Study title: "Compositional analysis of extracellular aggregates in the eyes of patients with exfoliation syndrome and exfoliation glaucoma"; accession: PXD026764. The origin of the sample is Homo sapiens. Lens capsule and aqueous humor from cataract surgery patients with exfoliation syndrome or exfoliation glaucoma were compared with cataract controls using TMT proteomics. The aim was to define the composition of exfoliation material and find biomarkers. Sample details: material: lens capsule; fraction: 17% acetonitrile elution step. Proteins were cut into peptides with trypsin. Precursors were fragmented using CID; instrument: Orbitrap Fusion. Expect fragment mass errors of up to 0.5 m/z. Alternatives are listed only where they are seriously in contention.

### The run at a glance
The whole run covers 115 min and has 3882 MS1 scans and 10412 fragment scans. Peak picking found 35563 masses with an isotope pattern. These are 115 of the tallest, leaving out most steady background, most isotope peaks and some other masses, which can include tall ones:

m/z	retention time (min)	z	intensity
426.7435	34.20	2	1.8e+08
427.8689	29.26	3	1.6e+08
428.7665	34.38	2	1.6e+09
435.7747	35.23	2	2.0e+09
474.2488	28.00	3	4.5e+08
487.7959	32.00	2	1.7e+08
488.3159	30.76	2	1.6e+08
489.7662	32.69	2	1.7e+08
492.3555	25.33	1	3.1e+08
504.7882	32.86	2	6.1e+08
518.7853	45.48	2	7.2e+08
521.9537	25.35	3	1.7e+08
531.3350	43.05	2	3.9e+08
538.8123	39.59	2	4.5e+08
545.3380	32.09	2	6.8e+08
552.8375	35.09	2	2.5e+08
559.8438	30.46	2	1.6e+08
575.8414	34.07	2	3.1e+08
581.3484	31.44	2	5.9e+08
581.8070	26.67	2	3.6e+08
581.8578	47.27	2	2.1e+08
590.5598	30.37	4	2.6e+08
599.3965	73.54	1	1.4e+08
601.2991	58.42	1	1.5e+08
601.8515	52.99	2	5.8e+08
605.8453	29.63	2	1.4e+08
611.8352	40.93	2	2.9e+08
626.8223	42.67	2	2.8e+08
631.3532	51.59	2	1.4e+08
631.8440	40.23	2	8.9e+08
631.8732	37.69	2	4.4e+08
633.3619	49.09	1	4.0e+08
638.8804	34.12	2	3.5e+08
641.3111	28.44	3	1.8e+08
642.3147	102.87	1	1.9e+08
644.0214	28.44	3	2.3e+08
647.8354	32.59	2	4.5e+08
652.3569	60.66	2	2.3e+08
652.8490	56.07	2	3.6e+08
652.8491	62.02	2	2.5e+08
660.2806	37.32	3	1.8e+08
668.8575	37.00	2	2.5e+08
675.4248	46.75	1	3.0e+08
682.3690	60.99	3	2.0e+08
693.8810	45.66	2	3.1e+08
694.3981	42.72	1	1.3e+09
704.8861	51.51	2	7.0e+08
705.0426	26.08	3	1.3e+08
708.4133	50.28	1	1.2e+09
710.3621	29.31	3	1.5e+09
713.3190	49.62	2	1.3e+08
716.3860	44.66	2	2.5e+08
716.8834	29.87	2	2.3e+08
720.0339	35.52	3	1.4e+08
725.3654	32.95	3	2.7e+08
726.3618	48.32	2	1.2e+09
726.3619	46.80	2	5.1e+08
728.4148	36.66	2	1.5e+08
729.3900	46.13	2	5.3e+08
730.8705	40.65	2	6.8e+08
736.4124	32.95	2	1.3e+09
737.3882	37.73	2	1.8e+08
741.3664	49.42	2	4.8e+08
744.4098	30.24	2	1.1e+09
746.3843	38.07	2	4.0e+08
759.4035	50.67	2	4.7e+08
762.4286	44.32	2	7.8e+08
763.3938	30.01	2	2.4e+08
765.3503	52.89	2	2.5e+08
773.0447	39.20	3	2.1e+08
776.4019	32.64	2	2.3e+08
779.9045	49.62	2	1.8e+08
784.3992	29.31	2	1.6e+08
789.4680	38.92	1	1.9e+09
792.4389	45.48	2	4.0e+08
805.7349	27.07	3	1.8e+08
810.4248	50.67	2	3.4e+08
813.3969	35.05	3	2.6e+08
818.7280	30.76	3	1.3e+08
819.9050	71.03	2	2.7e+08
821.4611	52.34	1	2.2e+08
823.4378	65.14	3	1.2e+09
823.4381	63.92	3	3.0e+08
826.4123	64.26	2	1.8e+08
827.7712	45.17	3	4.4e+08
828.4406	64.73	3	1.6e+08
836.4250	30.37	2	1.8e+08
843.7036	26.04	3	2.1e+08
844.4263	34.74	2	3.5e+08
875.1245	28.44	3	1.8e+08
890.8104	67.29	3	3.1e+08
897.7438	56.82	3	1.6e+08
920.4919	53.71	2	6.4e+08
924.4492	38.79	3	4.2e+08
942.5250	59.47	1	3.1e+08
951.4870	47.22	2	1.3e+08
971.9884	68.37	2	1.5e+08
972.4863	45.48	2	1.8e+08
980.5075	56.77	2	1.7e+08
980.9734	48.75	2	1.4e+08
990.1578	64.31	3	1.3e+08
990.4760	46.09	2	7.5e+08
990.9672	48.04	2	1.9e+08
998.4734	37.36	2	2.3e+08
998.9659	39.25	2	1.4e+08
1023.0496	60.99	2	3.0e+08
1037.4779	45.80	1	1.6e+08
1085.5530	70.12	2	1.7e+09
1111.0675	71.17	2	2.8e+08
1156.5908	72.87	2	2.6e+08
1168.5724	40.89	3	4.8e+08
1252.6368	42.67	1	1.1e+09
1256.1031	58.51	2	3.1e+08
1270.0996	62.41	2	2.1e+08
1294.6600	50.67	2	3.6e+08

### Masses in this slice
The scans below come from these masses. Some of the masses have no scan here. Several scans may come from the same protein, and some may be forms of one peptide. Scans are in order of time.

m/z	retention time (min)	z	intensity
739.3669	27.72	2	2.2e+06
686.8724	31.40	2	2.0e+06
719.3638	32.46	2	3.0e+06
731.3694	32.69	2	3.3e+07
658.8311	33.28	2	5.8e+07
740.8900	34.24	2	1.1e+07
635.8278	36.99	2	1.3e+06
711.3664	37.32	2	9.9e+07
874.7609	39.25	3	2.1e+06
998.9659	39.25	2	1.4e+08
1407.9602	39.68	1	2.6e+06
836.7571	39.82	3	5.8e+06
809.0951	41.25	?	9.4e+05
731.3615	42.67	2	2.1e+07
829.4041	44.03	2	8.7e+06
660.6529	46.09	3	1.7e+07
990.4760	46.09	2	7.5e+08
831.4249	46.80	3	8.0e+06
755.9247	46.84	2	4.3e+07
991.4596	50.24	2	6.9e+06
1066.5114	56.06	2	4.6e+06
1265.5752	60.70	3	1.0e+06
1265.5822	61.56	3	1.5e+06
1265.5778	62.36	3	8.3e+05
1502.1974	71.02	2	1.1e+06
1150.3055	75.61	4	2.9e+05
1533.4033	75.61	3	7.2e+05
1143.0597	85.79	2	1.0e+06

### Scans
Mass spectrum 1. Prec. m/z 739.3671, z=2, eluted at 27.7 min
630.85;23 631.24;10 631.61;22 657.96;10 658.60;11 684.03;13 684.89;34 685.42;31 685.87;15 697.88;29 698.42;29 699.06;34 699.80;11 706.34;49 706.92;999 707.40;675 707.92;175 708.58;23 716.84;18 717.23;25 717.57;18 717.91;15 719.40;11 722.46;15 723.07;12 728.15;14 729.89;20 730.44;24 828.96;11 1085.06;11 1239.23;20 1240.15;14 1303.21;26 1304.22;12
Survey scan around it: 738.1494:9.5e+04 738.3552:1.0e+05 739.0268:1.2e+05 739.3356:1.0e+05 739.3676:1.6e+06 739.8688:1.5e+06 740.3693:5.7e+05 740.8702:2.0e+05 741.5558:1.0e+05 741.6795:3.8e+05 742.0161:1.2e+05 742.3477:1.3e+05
Proposed peptide: (+229.16)-M(+15.99)GNTGPTGAVGDR
Probability: 0.65
Protein: Collagen alpha-2(IV) chain (COL4A2, P08572), if the peptide is right
Fragment ions:
706.34: b5
730.44: p-H2O^2

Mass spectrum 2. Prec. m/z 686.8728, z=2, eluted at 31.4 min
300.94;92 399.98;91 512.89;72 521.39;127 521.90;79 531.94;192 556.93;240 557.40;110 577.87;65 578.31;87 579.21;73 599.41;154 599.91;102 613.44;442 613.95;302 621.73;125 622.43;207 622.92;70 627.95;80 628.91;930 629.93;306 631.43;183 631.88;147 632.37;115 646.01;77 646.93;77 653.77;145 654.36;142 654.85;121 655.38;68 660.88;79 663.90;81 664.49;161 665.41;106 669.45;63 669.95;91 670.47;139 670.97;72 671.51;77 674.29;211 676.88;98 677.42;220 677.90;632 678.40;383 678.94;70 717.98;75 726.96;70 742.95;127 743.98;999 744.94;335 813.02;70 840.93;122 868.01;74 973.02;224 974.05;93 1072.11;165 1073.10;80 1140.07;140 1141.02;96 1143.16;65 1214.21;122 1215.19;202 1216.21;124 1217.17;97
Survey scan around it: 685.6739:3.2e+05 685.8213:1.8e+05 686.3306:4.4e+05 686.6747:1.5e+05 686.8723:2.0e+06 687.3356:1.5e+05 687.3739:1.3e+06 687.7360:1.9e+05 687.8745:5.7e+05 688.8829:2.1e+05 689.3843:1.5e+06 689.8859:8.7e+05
Proposed peptide: (+229.16)-AVGGDRQEAIQ
Probability: 0.90
Protein: Collagen alpha-2(IV) chain (COL4A2, P08572)
Fragment ions:
300.94: b1
399.98: b2
613.44: b10^2
628.91: b5
629.93: b5 iso1
677.90: p-H2O^2
678.40: p-NH3^2
726.96: y6-NH3
743.98: y6
744.94: y6 iso1
973.02: y9
974.05: y9 iso1
1072.11: y10
1073.10: y10 iso1

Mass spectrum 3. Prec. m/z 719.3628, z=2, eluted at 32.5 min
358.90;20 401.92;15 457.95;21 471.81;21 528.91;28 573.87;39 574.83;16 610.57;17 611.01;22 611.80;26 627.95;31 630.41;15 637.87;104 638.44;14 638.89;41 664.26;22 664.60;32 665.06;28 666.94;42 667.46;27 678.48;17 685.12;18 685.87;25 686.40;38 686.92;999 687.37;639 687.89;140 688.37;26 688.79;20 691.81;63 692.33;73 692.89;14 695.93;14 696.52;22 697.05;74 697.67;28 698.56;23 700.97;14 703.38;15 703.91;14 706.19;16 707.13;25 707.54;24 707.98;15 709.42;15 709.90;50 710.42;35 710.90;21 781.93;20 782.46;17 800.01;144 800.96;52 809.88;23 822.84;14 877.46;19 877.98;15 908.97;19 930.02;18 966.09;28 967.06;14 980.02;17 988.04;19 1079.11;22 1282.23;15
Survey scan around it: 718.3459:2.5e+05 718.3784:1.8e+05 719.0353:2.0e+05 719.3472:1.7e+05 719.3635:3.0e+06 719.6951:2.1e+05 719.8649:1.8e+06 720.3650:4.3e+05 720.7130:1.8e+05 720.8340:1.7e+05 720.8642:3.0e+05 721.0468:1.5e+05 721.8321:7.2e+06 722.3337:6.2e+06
Proposed peptide: (+229.16)-EVAVGDSTGM(+15.99)AR
Probability: 0.90
Protein: Lysyl oxidase homolog 1 (LOXL1, Q08397)
Fragment ions:
358.90: b1
457.95: b2
528.91: b3
627.95: b4
637.87: y6
666.94: b5-H2O
800.01: b6
800.96: b6 iso1
809.88: y8
1079.11: y11

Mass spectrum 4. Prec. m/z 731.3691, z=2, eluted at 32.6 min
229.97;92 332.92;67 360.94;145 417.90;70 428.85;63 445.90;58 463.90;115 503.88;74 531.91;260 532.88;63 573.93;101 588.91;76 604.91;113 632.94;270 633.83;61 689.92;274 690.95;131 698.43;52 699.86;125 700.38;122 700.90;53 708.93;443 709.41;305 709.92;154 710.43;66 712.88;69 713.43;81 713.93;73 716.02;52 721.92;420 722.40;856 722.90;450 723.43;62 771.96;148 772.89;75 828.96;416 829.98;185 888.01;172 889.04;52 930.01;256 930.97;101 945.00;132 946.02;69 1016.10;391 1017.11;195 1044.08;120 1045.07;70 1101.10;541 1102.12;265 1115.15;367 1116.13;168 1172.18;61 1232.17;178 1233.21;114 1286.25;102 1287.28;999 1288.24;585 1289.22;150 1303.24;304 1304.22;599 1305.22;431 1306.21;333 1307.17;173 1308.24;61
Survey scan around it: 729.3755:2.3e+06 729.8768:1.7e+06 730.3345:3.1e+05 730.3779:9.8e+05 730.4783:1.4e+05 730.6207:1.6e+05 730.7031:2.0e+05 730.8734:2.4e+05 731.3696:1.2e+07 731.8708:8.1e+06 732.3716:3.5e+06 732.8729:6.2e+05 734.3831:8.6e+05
Proposed peptide: (+229.16)-MGNTGPTGAVGDR
Probability: 0.99
Protein: Collagen alpha-2(IV) chain (COL4A2, P08572)
Fragment ions:
332.92: a1
360.94: b1
417.90: b2
428.85: y4-NH3
445.90: y4
503.88: a3
531.91: b3
532.88: b3 iso1
573.93: y6
604.91: a4
632.94: b4
633.83: b4 iso1
689.92: b5
690.95: b5 iso1
722.40: p-H2O^2
722.90: p-NH3^2
771.96: y8
772.89: y8 iso1
828.96: y9
829.98: y9 iso1
888.01: b7
889.04: b7 iso1
930.01: y10
930.97: y10 iso1
945.00: b8
946.02: b8 iso1
1016.10: b9
1017.11: b9 iso1
1044.08: y11
1045.07: y11 iso1
1101.10: y12
1102.12: y12 iso1
1115.15: b10
1116.13: b10 iso1
1172.18: b11
1287.28: b12
1288.24: b12 iso1

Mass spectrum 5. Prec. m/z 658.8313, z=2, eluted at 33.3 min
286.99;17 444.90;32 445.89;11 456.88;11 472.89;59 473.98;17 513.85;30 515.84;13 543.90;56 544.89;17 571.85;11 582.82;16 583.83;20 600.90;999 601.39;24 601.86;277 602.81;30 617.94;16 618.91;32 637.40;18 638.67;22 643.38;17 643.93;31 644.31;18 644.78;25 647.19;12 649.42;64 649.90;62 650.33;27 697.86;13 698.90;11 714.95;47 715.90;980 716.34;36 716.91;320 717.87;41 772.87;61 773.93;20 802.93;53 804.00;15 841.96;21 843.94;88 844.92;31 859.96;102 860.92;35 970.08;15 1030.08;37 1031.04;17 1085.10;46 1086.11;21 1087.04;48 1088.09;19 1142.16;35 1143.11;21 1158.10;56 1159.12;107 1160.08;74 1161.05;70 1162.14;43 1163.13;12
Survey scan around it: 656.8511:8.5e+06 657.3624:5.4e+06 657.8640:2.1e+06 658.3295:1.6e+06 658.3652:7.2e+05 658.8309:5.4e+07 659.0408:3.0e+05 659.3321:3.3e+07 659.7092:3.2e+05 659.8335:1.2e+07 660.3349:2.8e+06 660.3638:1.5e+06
Proposed peptide: (+229.16)-GWAGDSGPQGR
Probability: 0.85
Protein: Collagen alpha-2(IV) chain (COL4A2, P08572)
Fragment ions:
444.90: a2
456.88: y4
472.89: b2
473.98: b2 iso1
513.85: y5
543.90: b3
544.89: b3 iso1
600.90: y6 or b4
649.42: p-H2O^2
715.90: y7
772.87: y8
773.93: y8 iso1
802.93: b6
804.00: b6 iso1
841.96: b7-H2O
843.94: y9
844.92: y9 iso1
859.96: b7
860.92: b7 iso1
1030.08: y10
1031.04: y10 iso1
1085.10: b9
1086.11: b9 iso1
1142.16: b10
1143.11: b10 iso1

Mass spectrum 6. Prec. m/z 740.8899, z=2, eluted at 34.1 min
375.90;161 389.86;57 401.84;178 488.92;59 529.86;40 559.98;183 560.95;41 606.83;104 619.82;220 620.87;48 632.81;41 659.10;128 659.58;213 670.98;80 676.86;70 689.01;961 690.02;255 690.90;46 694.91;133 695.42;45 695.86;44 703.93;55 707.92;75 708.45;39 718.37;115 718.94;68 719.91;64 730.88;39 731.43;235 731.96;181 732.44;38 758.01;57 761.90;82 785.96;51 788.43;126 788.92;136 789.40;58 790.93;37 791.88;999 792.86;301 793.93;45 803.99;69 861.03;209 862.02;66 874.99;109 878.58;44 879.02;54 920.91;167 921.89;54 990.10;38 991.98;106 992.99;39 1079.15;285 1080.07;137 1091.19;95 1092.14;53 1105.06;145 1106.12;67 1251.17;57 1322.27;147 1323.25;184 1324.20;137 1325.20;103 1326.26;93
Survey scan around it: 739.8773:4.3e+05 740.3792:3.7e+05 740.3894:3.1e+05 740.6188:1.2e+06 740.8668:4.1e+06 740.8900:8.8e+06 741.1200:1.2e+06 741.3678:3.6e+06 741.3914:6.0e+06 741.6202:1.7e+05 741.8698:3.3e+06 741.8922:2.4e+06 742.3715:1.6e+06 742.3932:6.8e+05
Proposed peptide: (+229.16)-C(+57.02)TEGDEAIK(+229.16)
Probability: 0.99
Protein: Collagen alpha-2(IV) chain (COL4A2, P08572)
Fragment ions:
375.90: y1
389.86: b1
488.92: y2
559.98: y3
560.95: y3 iso1
619.82: b3
620.87: b3 iso1
670.98: y4-H2O
676.86: b4
689.01: y4
690.02: y4 iso1
731.43: p-H2O^2
791.88: b5
792.86: b5 iso1
803.99: y5
861.03: y6
862.02: y6 iso1
920.91: b6
921.89: b6 iso1
990.10: y7
991.98: b7
992.99: b7 iso1
1091.19: y8
1092.14: y8 iso1
1105.06: b8
1106.12: b8 iso1

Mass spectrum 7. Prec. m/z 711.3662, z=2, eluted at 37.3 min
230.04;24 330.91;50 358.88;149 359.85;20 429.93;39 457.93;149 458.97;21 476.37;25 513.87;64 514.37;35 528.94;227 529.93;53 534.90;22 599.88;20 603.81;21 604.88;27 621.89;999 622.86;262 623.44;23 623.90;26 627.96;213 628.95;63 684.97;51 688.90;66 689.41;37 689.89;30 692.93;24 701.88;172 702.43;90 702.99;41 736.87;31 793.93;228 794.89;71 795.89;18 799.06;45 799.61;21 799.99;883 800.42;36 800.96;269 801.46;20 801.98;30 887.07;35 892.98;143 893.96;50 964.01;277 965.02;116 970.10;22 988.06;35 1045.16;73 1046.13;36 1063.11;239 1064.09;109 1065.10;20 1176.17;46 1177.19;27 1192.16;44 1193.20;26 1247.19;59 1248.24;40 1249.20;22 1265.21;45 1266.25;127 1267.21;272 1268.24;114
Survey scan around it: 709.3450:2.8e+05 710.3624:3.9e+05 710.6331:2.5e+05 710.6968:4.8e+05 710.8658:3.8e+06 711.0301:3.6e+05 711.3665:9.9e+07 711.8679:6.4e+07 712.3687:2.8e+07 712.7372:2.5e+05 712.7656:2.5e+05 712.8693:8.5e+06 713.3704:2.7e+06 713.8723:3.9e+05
Compared with scan 3, the neutral mass is about 15.99 Da lighter. Shared peaks include scan 3's b1, b2, b3, b4 and b6. Shifted by that mass: that scan's y6 to 621.89, y8 to 793.93, y11 to 1063.11.
Proposed peptide: (+229.16)-EVAVGDSTGMAR
Probability: 0.99
Protein: Lysyl oxidase homolog 1 (LOXL1, Q08397)
Fragment ions:
330.91: a1
358.88: b1
429.93: a2
457.93: b2
458.97: b2 iso1
528.94: b3
529.93: b3 iso1
534.90: y5
603.81: y6-H2O
604.88: y6-NH3
621.89: y6
622.86: y6 iso1
627.96: b4
628.95: b4 iso1
684.97: b5
701.88: p-H2O^2
736.87: y7
793.93: y8
794.89: y8 iso1
799.99: b6
887.07: b7
892.98: y9
893.96: y9 iso1
964.01: y10
965.02: y10 iso1
970.10: b8-H2O
988.06: b8
1063.11: y11
1064.09: y11 iso1
1176.17: b10
1177.19: b10 iso1
1247.19: b11
1248.24: b11 iso1

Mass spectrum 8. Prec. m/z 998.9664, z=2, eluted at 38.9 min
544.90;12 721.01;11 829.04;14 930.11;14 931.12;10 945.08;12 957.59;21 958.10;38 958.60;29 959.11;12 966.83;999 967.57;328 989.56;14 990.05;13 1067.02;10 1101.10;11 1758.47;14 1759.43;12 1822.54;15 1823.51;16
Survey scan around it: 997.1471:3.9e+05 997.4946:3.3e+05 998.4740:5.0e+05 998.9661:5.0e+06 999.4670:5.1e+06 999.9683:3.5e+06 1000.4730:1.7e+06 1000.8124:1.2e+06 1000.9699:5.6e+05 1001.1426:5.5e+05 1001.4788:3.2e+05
Proposed peptide: (+229.16)-GEQ(+0.98)GFM(+15.99)GNTGPTGAVGDR
Probability: 0.60
Alternative assignments: (+229.16)-GEQGFM(+15.99)GN(+0.98)TGPTGAVGDR (confidence 0.15)
The peaks do not settle the modification site.
Protein: Collagen alpha-2(IV) chain (COL4A2, P08572), if the peptide is right
Fragment ions, assuming the first:
1822.54: b17
1823.51: b17 iso1

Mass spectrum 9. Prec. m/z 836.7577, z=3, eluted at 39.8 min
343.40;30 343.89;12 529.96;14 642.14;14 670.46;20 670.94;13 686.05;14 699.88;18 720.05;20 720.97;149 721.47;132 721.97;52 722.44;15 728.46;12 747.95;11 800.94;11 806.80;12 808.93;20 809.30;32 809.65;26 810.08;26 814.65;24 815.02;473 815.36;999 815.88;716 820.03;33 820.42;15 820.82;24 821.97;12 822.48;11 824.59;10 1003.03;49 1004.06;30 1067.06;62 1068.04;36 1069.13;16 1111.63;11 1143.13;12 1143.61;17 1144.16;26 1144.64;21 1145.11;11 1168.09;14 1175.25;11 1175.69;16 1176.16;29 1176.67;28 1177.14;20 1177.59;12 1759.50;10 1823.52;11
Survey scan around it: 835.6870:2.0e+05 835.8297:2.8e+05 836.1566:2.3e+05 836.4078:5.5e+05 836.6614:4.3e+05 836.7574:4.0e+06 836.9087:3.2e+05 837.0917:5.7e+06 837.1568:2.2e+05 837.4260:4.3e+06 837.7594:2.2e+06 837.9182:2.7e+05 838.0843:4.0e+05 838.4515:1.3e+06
Proposed peptide: (+229.16)-GEQGFM(+15.99)GN(+0.98)TGPTGAVGDRGPK(+229.16)
Probability: 0.40
Alternative assignments: (+229.16)-GEQ(+0.98)GFM(+15.99)GNTGPTGAVGDRGPK(+229.16) (confidence 0.15)
The peaks do not settle the modification site.
Protein: Collagen alpha-2(IV) chain (COL4A2, P08572), if the peptide is right
Fragment ions, assuming the first:
720.97: y13^2
1067.06: b20^2

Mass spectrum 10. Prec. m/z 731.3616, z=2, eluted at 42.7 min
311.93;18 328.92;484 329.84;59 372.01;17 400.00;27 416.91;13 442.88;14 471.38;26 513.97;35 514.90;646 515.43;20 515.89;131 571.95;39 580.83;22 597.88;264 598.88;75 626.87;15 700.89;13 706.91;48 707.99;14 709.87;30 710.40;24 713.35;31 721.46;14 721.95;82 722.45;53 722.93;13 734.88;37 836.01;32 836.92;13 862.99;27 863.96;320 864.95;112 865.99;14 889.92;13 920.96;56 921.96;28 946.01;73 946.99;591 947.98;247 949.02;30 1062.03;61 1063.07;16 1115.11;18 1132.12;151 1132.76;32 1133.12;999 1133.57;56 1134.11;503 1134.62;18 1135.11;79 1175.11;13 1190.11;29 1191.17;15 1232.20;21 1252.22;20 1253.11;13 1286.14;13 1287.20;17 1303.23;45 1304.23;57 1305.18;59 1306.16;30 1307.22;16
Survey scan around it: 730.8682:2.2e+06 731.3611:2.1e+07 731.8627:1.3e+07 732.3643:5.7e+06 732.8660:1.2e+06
Proposed peptide: (+229.16)-GLDGYQ(+0.98)GPDGPR
Probability: 0.98
Protein: Collagen alpha-2(IV) chain (COL4A2, P08572)
Fragment ions:
328.92: y3
400.00: b2
514.90: b3
571.95: b4
580.83: y6-NH3
597.88: y6
598.88: y6 iso1
706.91: a5
709.87: y7-NH3
721.95: p-H2O^2
836.01: a6
863.96: b6
864.95: b6 iso1
920.96: b7
921.96: b7 iso1
946.99: y9
947.98: y9 iso1
1062.03: y10
1063.07: y10 iso1
1133.12: b9
1190.11: b10
1191.17: b10 iso1

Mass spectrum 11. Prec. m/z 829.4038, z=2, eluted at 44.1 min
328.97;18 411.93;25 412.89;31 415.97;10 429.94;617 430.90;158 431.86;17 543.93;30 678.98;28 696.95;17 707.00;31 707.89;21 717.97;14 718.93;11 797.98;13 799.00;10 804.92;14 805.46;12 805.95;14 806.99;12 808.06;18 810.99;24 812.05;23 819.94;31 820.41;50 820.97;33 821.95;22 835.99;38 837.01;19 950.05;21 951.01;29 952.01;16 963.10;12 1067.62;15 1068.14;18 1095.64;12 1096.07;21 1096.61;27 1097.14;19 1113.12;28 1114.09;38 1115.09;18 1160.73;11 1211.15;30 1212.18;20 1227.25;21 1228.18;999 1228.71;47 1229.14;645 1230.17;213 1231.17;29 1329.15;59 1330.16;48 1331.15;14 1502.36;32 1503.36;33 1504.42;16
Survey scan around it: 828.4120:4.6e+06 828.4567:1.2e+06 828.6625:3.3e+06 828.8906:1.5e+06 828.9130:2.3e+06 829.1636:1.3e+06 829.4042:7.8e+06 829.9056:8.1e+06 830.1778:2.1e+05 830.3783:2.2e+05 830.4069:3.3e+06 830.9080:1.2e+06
Proposed peptide: (+229.16)-VSQYENYDPASR
Probability: 0.99
Protein: Lysyl oxidase homolog 1 (LOXL1, Q08397)
Fragment ions:
411.93: y4-H2O
412.89: y4-NH3
429.94: y4
430.90: y4 iso1
543.93: b3
678.98: a4
707.00: b4
819.94: p-H2O^2
835.99: b5
837.01: b5 iso1
950.05: b6
951.01: y8
952.01: y8 iso1
1113.12: b7
1114.09: y9
1115.09: y9 iso1
1211.15: b8-NH3
1212.18: b8-NH3 iso1
1228.18: b8
1329.15: y11
1330.16: y11 iso1

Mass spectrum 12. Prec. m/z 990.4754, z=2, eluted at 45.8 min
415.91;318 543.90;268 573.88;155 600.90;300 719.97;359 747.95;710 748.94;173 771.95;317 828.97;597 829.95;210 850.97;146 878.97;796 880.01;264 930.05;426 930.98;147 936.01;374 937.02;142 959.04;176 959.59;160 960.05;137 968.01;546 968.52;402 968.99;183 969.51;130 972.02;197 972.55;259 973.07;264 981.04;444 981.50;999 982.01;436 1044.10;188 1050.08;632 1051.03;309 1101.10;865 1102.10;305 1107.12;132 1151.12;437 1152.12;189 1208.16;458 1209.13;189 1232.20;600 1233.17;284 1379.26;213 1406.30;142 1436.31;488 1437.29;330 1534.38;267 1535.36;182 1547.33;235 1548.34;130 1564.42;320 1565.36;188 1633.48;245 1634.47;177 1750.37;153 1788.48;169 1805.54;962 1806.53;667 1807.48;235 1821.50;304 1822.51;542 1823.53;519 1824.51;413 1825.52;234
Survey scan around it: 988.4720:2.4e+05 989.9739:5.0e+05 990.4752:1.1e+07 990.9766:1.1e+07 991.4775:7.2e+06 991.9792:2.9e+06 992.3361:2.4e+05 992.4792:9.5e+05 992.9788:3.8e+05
Against scan 4, the neutral mass is about 518.21 Da heavier. Recurring here: that scan's y6, y8, y9, y10, y11 and y12. Shifted by that mass: scan 4's b1 to 878.97 (b6 here), b2 to 936.01 (b7 here), b3 to 1050.08 (b8 here), b4 to 1151.12 (b9 here), b5 to 1208.16 (b10 here).
Proposed peptide: (+229.16)-GEQGFMGNTGPTGAVGDR
Probability: 0.99
Protein: Collagen alpha-2(IV) chain (COL4A2, P08572)
Fragment ions:
415.91: b2
543.90: b3
573.88: y6
600.90: b4
719.97: a5
747.95: b5
748.94: b5 iso1
771.95: y8
828.97: y9
829.95: y9 iso1
850.97: a6
878.97: b6
880.01: b6 iso1
930.05: y10
930.98: y10 iso1
936.01: b7
937.02: b7 iso1
981.04: p-H2O^2
1044.10: y11
1050.08: b8
1051.03: b8 iso1
1101.10: y12
1102.10: y12 iso1
1151.12: b9
1152.12: b9 iso1
1208.16: b10
1209.13: b10 iso1
1232.20: y13
1233.17: y13 iso1
1379.26: y14
1406.30: b12
1436.31: y15
1437.29: y15 iso1
1534.38: b14
1535.36: b14 iso1
1547.33: y16-NH3
1548.34: y16-NH3 iso1
1564.42: y16
1565.36: y16 iso1
1633.48: b15
1634.47: b15 iso1
1788.48: b17-NH3
1805.54: b17
1806.53: b17 iso1

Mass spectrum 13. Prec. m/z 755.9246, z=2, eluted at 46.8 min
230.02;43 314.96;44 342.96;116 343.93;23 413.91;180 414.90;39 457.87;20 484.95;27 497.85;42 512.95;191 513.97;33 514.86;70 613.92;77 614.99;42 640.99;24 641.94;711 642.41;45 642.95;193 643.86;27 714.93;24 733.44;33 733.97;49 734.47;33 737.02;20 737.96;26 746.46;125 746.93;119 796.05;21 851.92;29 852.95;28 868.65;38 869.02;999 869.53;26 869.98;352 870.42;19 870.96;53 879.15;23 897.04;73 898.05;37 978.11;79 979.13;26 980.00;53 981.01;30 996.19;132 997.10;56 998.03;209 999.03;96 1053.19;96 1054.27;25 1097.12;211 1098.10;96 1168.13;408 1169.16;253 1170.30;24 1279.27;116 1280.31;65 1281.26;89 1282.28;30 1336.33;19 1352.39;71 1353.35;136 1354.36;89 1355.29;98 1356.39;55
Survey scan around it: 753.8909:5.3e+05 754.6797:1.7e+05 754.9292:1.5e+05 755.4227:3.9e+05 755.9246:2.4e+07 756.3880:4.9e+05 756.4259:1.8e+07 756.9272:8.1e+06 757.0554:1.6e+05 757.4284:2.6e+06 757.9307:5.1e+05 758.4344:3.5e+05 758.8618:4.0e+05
Proposed peptide: (+229.16)-IAVQ(+0.98)PGTVGPQ(+0.98)GR
Probability: 0.95
Protein: Collagen alpha-2(IV) chain (COL4A2, P08572)
Fragment ions:
314.96: a1
342.96: b1
413.91: b2
414.90: b2 iso1
457.87: y4
484.95: a3
497.85: y5-NH3
512.95: b3
513.97: b3 iso1
514.86: y5
641.94: b4
714.93: y7
746.46: p-H2O^2
796.05: b6
851.92: y9-NH3
869.02: y9
879.15: b7-H2O
897.04: b7
898.05: b7 iso1
978.11: b8-H2O
980.00: y10-H2O
996.19: b8
997.10: b8 iso1
998.03: y10
999.03: y10 iso1
1053.19: b9
1054.27: b9 iso1
1097.12: y11
1098.10: y11 iso1
1168.13: y12
1169.16: y12 iso1
1279.27: b11
1280.31: b11 iso1
1336.33: b12

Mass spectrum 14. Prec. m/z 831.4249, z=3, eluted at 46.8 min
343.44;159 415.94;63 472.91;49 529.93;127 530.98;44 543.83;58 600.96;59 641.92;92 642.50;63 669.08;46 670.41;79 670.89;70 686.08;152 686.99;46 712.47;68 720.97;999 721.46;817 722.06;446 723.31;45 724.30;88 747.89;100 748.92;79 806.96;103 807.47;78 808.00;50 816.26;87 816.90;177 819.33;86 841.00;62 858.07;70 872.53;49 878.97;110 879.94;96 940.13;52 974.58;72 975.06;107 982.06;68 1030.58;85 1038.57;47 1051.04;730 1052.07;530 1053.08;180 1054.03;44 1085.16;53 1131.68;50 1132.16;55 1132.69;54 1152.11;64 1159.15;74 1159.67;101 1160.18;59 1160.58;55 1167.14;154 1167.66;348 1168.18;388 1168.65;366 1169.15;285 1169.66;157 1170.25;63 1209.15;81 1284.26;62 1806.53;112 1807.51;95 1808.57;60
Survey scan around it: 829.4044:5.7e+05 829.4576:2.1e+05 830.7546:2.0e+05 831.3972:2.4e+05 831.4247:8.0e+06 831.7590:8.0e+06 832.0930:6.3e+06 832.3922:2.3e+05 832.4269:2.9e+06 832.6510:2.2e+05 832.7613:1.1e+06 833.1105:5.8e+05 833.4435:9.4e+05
Against scan 12, this peptide measures about 512.32 Da heavier. The peaks in common include scan 12's b2, b3, b4, b5 and b6.
Proposed peptide: (+229.16)-GEQGFMGN(+0.98)TGPTGAVGDRGPK(+229.16)
Probability: 0.90
Alternative assignments: (+229.16)-GEQ(+0.98)GFMGNTGPTGAVGDRGPK(+229.16) (confidence 0.05)
The peaks do not settle the modification site.
Protein: Collagen alpha-2(IV) chain (COL4A2, P08572)
Fragment ions, assuming the first:
343.44: y4^2
415.94: b2
472.91: y2
529.93: y3
530.98: y3 iso1
543.83: b3
600.96: b4
641.92: y11^2
669.08: y4-NH3
670.41: y12^2
686.08: y4
686.99: y4 iso1
720.97: y13^2
747.89: b5
806.96: y15^2
858.07: y6
872.53: y16^2
878.97: b6
940.13: y7-NH3
975.06: y18^2
1038.57: y19^2
1051.04: b8
1052.07: b8 iso1
1085.16: y9
1152.11: b9
1209.15: b10
1806.53: b17
1807.51: b17 iso1

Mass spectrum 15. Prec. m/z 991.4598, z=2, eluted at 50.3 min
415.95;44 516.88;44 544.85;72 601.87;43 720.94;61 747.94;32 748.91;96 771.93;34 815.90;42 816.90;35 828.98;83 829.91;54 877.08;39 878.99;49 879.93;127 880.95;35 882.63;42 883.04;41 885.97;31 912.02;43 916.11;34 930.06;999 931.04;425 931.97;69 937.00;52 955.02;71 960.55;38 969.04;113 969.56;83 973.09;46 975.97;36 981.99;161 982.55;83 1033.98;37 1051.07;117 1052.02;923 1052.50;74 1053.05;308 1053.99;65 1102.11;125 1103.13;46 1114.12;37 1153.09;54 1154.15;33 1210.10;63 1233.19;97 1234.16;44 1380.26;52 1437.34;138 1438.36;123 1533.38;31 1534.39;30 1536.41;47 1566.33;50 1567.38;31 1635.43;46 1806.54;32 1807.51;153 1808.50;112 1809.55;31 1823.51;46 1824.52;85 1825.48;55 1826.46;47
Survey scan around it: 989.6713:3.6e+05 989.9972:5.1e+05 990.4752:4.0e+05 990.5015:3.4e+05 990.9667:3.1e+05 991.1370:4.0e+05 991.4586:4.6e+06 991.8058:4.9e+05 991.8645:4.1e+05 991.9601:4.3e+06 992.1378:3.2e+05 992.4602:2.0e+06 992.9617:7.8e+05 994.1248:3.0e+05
Relative to scan 12, the neutral mass is about 1.97 Da heavier. Shared peaks include that scan's b2, y8, y9 and y10.
Proposed peptide: (+229.16)-GEQ(+0.98)GFMGN(+0.98)TGPTGAVGDR
Probability: 0.98
Protein: Collagen alpha-2(IV) chain (COL4A2, P08572)
Fragment ions:
415.95: b2
544.85: b3
601.87: b4
720.94: a5
748.91: b5
771.93: y8
828.98: y9
829.91: y9 iso1
879.93: b6
880.95: b6 iso1
912.02: y10-H2O
930.06: y10
931.04: y10 iso1
937.00: b7
981.99: p-H2O^2
1033.98: b8-H2O
1052.02: b8
1102.11: y12
1103.13: y12 iso1
1153.09: b9
1154.15: b9 iso1
1210.10: b10
1233.19: y13
1234.16: y13 iso1
1437.34: y15
1438.36: y15 iso1
1536.41: b14
1566.33: y16
1567.38: y16 iso1
1635.43: b15
1807.51: b17
1808.50: b17 iso1

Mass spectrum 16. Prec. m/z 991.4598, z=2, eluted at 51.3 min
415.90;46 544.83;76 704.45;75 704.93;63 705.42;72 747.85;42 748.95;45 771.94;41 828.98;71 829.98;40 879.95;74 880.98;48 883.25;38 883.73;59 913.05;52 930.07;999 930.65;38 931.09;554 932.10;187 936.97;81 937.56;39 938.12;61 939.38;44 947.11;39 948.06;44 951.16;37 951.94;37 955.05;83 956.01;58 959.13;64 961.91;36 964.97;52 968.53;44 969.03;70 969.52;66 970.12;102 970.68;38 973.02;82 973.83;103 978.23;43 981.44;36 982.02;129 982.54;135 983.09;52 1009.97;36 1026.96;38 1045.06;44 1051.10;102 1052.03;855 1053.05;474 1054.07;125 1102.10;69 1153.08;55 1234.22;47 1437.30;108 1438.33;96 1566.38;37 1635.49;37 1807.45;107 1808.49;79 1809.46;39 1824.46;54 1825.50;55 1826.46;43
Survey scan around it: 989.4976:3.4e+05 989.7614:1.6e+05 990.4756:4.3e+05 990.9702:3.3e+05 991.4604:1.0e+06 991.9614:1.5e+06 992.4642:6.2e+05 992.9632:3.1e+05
The same precursor as scan 15. The peaks in common include that scan's b15, b17, y8, y9, y10, y12, y15 and y16.
Proposed peptide: (+229.16)-GEQ(+0.98)GFMGN(+0.98)TGPTGAVGDR
Probability: 0.95
Protein: Collagen alpha-2(IV) chain (COL4A2, P08572)
Fragment ions:
415.90: b2
544.83: b3
748.95: b5
771.94: y8
828.98: y9
829.98: y9 iso1
879.95: b6
880.98: b6 iso1
913.05: y10-NH3
930.07: y10
936.97: b7
982.02: p-H2O^2
1045.06: y11
1052.03: b8
1053.05: b8 iso1
1102.10: y12
1153.08: b9
1437.30: y15
1438.33: y15 iso1
1566.38: y16
1635.49: b15
1807.45: b17
1808.49: b17 iso1

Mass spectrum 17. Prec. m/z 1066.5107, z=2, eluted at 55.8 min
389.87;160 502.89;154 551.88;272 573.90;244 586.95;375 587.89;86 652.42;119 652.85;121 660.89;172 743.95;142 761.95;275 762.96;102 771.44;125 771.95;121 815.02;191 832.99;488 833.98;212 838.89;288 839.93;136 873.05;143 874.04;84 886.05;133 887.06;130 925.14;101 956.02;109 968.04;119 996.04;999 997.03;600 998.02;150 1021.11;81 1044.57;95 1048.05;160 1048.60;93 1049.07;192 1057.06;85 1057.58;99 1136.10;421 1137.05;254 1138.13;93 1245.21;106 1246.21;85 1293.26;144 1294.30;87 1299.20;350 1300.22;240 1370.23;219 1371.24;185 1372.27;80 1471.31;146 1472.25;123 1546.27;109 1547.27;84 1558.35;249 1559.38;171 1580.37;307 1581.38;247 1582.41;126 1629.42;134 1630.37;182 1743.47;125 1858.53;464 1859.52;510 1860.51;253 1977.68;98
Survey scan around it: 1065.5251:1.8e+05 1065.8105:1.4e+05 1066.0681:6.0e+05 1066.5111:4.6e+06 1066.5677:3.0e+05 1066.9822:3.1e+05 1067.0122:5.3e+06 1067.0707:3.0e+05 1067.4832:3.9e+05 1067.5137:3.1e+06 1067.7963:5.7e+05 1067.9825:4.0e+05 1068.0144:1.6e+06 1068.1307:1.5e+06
Proposed peptide: (+229.16)-C(+57.02)LASTAYAPEATDYDVR
Probability: 0.99
Protein: Lysyl oxidase homolog 1 (LOXL1, Q08397)
Fragment ions:
389.87: b1
502.89: b2
551.88: y4
573.90: b3
660.89: b4
743.95: b5-H2O
761.95: b5
762.96: b5 iso1
815.02: b6-H2O
832.99: b6
833.98: b6 iso1
968.04: y8
996.04: b7
997.03: b7 iso1
1048.05: y9-NH3
1049.07: b8-H2O
1057.06: p-H2O^2
1136.10: y10
1137.05: y10 iso1
1293.26: b10
1294.30: b10 iso1
1299.20: y11
1300.22: y11 iso1
1370.23: y12
1371.24: y12 iso1
1471.31: y13
1472.25: y13 iso1
1558.35: y14
1559.38: y14 iso1
1580.37: b13
1581.38: b13 iso1
1629.42: y15
1743.47: b14
1858.53: b15
1859.52: b15 iso1

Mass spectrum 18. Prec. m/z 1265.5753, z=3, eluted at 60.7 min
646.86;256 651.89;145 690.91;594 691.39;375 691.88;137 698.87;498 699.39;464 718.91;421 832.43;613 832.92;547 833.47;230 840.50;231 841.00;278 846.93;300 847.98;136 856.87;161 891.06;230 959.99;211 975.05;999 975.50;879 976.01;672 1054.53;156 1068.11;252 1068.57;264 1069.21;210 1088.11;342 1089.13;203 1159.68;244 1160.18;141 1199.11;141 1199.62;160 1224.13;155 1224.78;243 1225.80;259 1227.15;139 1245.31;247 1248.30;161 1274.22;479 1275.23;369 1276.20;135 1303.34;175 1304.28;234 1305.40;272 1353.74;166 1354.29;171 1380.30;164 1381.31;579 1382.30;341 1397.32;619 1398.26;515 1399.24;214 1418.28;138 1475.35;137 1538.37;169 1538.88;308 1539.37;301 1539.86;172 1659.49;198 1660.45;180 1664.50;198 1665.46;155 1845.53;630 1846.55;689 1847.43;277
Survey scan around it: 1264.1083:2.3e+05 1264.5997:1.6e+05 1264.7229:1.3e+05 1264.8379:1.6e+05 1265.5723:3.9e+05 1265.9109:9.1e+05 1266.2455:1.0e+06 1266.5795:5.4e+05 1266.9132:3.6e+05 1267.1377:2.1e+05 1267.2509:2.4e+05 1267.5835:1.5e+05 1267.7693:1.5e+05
Proposed peptide: (+229.16)-GDP(+15.99)GFP(+15.99)GAQGEP(+15.99)GSQGEP(+15.99)GDPGLP(+15.99)GPP(+15.99)GLSIGDGDQR
Probability: 0.20
Alternative assignments: (+229.16)-GDP(+15.99)GFP(+15.99)GAQGEP(+15.99)GSQGEP(+15.99)GDP(+15.99)GLPGPP(+15.99)GLSIGDGDQR (confidence 0.05)
The peaks do not settle the modification site.
Protein: Collagen alpha-2(IV) chain (COL4A2, P08572), if the peptide is right
Fragment ions, assuming the first:
646.86: y6
718.91: b5
832.92: y17^2
846.93: y8
847.98: y8 iso1
959.99: y9 or b8
975.05: y20^2
1068.57: y22^2
1088.11: b9
1089.13: b9 iso1
1199.62: b23^2
1227.15: y12
1274.22: b11
1275.23: b11 iso1
1354.29: y28^2
1380.30: y14-NH3 or b27-H2O^2
1397.32: y14
1398.26: y14 iso1
1418.28: y29^2 or b28^2
1538.88: y32^2
1659.49: b15
1664.50: y17
1665.46: y17 iso1
1845.53: b17
1846.55: b17 iso1

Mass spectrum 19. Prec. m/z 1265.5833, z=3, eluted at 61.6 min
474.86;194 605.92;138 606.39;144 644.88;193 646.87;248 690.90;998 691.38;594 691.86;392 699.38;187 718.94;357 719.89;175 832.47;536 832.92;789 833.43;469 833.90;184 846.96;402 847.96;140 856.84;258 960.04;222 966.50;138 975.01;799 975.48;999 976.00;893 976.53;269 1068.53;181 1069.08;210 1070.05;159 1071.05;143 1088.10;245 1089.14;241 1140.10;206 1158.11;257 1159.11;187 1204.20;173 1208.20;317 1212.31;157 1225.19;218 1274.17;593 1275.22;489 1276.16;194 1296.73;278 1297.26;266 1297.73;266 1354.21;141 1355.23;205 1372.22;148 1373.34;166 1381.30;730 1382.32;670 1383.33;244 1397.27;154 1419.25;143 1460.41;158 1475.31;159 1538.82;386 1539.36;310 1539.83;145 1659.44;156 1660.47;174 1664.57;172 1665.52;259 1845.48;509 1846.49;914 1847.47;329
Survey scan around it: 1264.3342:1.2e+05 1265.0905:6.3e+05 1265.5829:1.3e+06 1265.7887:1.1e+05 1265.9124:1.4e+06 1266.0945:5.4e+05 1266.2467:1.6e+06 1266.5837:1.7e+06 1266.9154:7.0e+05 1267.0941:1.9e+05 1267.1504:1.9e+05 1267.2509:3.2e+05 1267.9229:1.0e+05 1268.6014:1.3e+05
Proposed peptide: (+229.16)-GDP(+15.99)GFP(+15.99)GAQGEP(+15.99)GSQGEP(+15.99)GDP(+15.99)GLP(+15.99)GPPGLSIGDGDQR
Probability: 0.20
Alternative assignments: (+229.16)-GDP(+15.99)GFP(+15.99)GAQGEP(+15.99)GSQGEP(+15.99)GDP(+15.99)GLPGPP(+15.99)GLSIGDGDQR (confidence 0.10)
The peaks do not settle the modification site.
Protein: Collagen alpha-2(IV) chain (COL4A2, P08572), if the peptide is right
Fragment ions, assuming the first:
474.86: y4
605.92: y12^2
646.87: y6
718.94: b5
719.89: b5 iso1
832.92: y17^2
846.96: y8
847.96: y8 iso1
960.04: b8 or y9
975.48: y20^2
1068.53: y22^2
1088.10: b9
1204.20: y25^2
1274.17: b11
1275.22: b11 iso1
1354.21: y28^2
1381.30: y14
1382.32: y14 iso1
1538.82: y32^2
1659.44: b15
1660.47: b33^2
1664.57: y17
1845.48: b17

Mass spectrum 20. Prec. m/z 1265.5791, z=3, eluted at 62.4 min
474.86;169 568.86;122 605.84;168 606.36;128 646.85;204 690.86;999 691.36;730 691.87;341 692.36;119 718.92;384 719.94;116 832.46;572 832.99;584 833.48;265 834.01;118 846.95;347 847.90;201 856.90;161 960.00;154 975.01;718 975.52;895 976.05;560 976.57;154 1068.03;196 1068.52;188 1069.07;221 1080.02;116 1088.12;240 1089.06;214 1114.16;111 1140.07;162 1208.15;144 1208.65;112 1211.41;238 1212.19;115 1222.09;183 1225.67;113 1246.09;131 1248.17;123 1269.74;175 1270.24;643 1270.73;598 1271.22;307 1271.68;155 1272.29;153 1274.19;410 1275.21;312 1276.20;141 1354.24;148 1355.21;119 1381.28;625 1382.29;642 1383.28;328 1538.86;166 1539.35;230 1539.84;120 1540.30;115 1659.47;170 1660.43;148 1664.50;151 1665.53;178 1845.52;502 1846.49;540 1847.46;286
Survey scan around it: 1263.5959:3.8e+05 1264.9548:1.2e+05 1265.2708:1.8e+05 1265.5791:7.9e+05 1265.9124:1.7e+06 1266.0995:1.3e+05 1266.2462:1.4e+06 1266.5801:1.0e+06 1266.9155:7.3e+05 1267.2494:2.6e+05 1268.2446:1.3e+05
Proposed peptide: (+229.16)-GDP(+15.99)GFP(+15.99)GAQGEP(+15.99)GSQGEP(+15.99)GDP(+15.99)GLP(+15.99)GPPGLSIGDGDQR
Probability: 0.30
Protein: Collagen alpha-2(IV) chain (COL4A2, P08572), if the peptide is right
Fragment ions:
474.86: y4
646.85: y6
718.92: b5
719.94: b5 iso1
846.95: y8
847.90: y8 iso1
960.00: y9 or b8
975.52: y20^2
1068.03: y22^2
1088.12: b9
1114.16: y11
1211.41: y12
1274.19: b11
1275.21: b11 iso1
1354.24: y28^2
1381.28: y14
1382.29: y14 iso1
1538.86: y32^2
1659.47: b15
1664.50: y17
1665.53: y17 iso1
1845.52: b17
1846.49: b17 iso1

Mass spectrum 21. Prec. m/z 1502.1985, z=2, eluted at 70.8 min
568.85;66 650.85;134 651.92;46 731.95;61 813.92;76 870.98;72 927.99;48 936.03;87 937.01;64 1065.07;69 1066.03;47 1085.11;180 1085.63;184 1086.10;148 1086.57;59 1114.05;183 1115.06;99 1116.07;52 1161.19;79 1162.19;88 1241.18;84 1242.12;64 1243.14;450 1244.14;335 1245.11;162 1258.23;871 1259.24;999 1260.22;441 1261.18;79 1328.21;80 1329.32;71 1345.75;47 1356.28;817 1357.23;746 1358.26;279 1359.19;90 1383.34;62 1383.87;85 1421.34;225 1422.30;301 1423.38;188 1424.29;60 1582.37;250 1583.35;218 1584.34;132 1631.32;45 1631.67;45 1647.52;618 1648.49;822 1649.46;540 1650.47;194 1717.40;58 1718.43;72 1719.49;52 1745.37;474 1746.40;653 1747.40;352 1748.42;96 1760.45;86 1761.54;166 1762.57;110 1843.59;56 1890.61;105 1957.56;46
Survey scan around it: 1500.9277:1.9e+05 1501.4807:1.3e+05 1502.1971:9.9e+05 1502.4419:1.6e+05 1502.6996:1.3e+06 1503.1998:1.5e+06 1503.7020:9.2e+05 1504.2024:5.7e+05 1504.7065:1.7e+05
Proposed peptide: (+229.16)-YEEYGGGEELPEYPPQGFYPAPER
Probability: 0.99
Protein: Lysyl oxidase homolog 1 (LOXL1, Q08397)
Fragment ions:
568.85: y5
650.85: b3
651.92: b3 iso1
731.95: y6
813.92: b4
870.98: b5
927.99: b6
936.03: y8
937.01: y8 iso1
1114.05: b8
1115.06: b8 iso1
1161.19: y10
1241.18: y11-NH3 or y22^2
1243.14: b9
1244.14: b9 iso1
1258.23: y11
1328.21: a10
1356.28: b10
1357.23: b10 iso1
1421.34: y12
1582.37: b12
1583.35: b12 iso1
1647.52: y14
1717.40: a13
1745.37: b13
1760.45: y15

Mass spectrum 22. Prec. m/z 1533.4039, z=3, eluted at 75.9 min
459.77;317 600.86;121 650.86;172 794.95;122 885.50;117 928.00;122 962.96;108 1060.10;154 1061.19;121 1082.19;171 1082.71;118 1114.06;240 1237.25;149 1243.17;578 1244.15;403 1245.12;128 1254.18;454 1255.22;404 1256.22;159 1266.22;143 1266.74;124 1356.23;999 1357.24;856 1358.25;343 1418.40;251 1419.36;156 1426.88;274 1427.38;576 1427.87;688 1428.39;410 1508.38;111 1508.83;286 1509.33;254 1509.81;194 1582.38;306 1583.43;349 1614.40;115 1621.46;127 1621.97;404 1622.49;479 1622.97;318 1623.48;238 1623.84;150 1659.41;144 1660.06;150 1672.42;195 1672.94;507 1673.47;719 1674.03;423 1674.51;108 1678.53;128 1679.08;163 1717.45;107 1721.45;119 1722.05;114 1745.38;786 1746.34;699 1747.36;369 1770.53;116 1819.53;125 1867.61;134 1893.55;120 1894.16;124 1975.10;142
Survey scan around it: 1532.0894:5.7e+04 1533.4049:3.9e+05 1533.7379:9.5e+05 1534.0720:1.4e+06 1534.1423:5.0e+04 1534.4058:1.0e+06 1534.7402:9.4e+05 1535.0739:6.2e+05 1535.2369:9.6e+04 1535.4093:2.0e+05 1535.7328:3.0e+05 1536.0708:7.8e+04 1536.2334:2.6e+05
Relative to scan 21, the neutral mass is about 1594.81 Da heavier. The peaks in common include scan 21's b3, b6, b8, b9, b10, b12 and b13.
Proposed peptide: (+229.16)-YEEYGGGEELPEYPPQGFYPAPERPYVPPPPPPPDGLDR
Probability: 0.90
Protein: Lysyl oxidase homolog 1 (LOXL1, Q08397)
Fragment ions:
459.77: y4
650.86: b3
928.00: b6
1060.10: y10
1061.19: y10 iso1
1082.19: y20^2
1114.06: b8
1237.25: y22^2 or y12-NH3
1243.17: b9
1244.15: b9 iso1
1254.18: y12
1255.22: y12 iso1
1266.74: b20^2
1356.23: b10
1357.24: b10 iso1
1427.38: y26^2
1508.83: y27^2
1582.38: b12
1583.43: b12 iso1
1614.40: b26-NH3^2 or b26-H2O^2
1621.97: y29^2
1672.94: b27^2
1678.53: y30^2
1717.45: a13
1721.45: b28^2
1745.38: b13
1746.34: b13 iso1

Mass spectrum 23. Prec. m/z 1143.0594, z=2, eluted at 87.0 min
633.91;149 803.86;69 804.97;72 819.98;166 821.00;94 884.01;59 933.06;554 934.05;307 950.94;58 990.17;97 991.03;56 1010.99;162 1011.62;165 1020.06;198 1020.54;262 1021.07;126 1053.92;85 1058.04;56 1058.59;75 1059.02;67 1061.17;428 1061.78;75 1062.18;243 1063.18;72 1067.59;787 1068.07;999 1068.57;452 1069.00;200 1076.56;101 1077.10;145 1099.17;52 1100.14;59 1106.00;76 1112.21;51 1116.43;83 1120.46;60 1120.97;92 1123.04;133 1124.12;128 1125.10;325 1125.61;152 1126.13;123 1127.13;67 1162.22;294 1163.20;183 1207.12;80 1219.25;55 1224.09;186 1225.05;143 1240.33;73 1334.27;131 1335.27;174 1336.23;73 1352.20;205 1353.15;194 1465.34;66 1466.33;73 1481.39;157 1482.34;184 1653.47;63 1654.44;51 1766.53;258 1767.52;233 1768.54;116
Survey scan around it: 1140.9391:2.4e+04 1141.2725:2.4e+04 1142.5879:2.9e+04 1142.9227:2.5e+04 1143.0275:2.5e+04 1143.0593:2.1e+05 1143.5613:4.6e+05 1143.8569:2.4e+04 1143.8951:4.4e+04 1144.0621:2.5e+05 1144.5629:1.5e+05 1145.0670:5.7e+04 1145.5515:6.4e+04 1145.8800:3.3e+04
Proposed peptide: (+229.16)-AGLYGEIGATGDFGDIGDTIN
Probability: 0.99
Protein: Collagen alpha-2(IV) chain (COL4A2, P08572)
Fragment ions:
633.91: b4
819.98: b6
821.00: b6 iso1
933.06: b7 or y9-H2O
950.94: y9
990.17: b8
991.03: b8 iso1
1061.17: b9
1106.00: y11-NH3
1123.04: y11
1162.22: b10
1163.20: b10 iso1
1207.12: y12-NH3
1219.25: b11
1224.09: y12
1225.05: y12 iso1
1334.27: b12
1335.27: y14-NH3
1336.23: y14-NH3 iso1
1352.20: y14
1353.15: y14 iso1
1465.34: y15
1466.33: y15 iso1
1481.39: b13
1653.47: b15
1654.44: b15 iso1
1766.53: b16
1767.52: b16 iso1

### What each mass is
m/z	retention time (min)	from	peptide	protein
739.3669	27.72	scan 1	(+229.16)-M(+15.99)GNTGPTGAVGDR (uncertain)	COL4A2, if the peptide is right
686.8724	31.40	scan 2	(+229.16)-AVGGDRQEAIQ	COL4A2
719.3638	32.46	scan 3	(+229.16)-EVAVGDSTGM(+15.99)AR	LOXL1
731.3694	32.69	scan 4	(+229.16)-MGNTGPTGAVGDR	COL4A2
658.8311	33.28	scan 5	(+229.16)-GWAGDSGPQGR	COL4A2
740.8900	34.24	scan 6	(+229.16)-C(+57.02)TEGDEAIK(+229.16)	COL4A2
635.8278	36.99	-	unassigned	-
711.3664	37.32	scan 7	(+229.16)-EVAVGDSTGMAR	LOXL1
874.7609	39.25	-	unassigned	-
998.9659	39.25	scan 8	(+229.16)-GEQ(+0.98)GFM(+15.99)GNTGPTGAVGDR (uncertain)	COL4A2, if the peptide is right
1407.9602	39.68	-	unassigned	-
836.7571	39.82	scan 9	(+229.16)-GEQGFM(+15.99)GN(+0.98)TGPTGAVGDRGPK(+229.16) (only a guess)	COL4A2, if the peptide is right
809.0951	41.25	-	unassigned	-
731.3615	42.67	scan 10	(+229.16)-GLDGYQ(+0.98)GPDGPR	COL4A2
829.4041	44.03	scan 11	(+229.16)-VSQYENYDPASR	LOXL1
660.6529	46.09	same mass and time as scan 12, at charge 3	(+229.16)-GEQGFMGNTGPTGAVGDR	COL4A2
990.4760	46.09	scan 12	(+229.16)-GEQGFMGNTGPTGAVGDR	COL4A2
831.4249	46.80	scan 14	(+229.16)-GEQGFMGN(+0.98)TGPTGAVGDRGPK(+229.16) (site uncertain)	COL4A2
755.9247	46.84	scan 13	(+229.16)-IAVQ(+0.98)PGTVGPQ(+0.98)GR	COL4A2
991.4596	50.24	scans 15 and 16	(+229.16)-GEQ(+0.98)GFMGN(+0.98)TGPTGAVGDR	COL4A2
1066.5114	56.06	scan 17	(+229.16)-C(+57.02)LASTAYAPEATDYDVR	LOXL1
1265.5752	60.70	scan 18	(+229.16)-GDP(+15.99)GFP(+15.99)GAQGEP(+15.99)GSQGEP(+15.99)GDPGLP(+15.99)GPP(+15.99)GLSIGDGDQR (only a guess)	COL4A2, if the peptide is right
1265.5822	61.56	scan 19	(+229.16)-GDP(+15.99)GFP(+15.99)GAQGEP(+15.99)GSQGEP(+15.99)GDP(+15.99)GLP(+15.99)GPPGLSIGDGDQR (only a guess)	COL4A2, if the peptide is right
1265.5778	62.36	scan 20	(+229.16)-GDP(+15.99)GFP(+15.99)GAQGEP(+15.99)GSQGEP(+15.99)GDP(+15.99)GLP(+15.99)GPPGLSIGDGDQR (only a guess)	COL4A2, if the peptide is right
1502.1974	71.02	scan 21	(+229.16)-YEEYGGGEELPEYPPQGFYPAPER	LOXL1
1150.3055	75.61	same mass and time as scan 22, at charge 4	(+229.16)-YEEYGGGEELPEYPPQGFYPAPERPYVPPPPPPPDGLDR	LOXL1
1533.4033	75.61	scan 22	(+229.16)-YEEYGGGEELPEYPPQGFYPAPERPYVPPPPPPPDGLDR	LOXL1
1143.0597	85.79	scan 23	(+229.16)-AGLYGEIGATGDFGDIGDTIN	COL4A2

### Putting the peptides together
- Scans 2, 4, 5, 6, 10, 12, 13, 14, 15, 16 and 23: 9 peptides of Collagen alpha-2(IV) chain (COL4A2, P08572). These scans cover residues 323-334, 485-493, 668-678, 1078-1098, 1326-1336, 1350-1370 and 1397-1409 of its 1712 residues. Scans 1, 8, 9, 18, 19 and 20 may belong here too.
- Scans 3, 7, 11, 17, 21 and 22: 5 peptides of Lysyl oxidase homolog 1 (LOXL1, Q08397). These scans cover residues 130-141, 185-196, 234-272 and 401-417 of its 574 residues.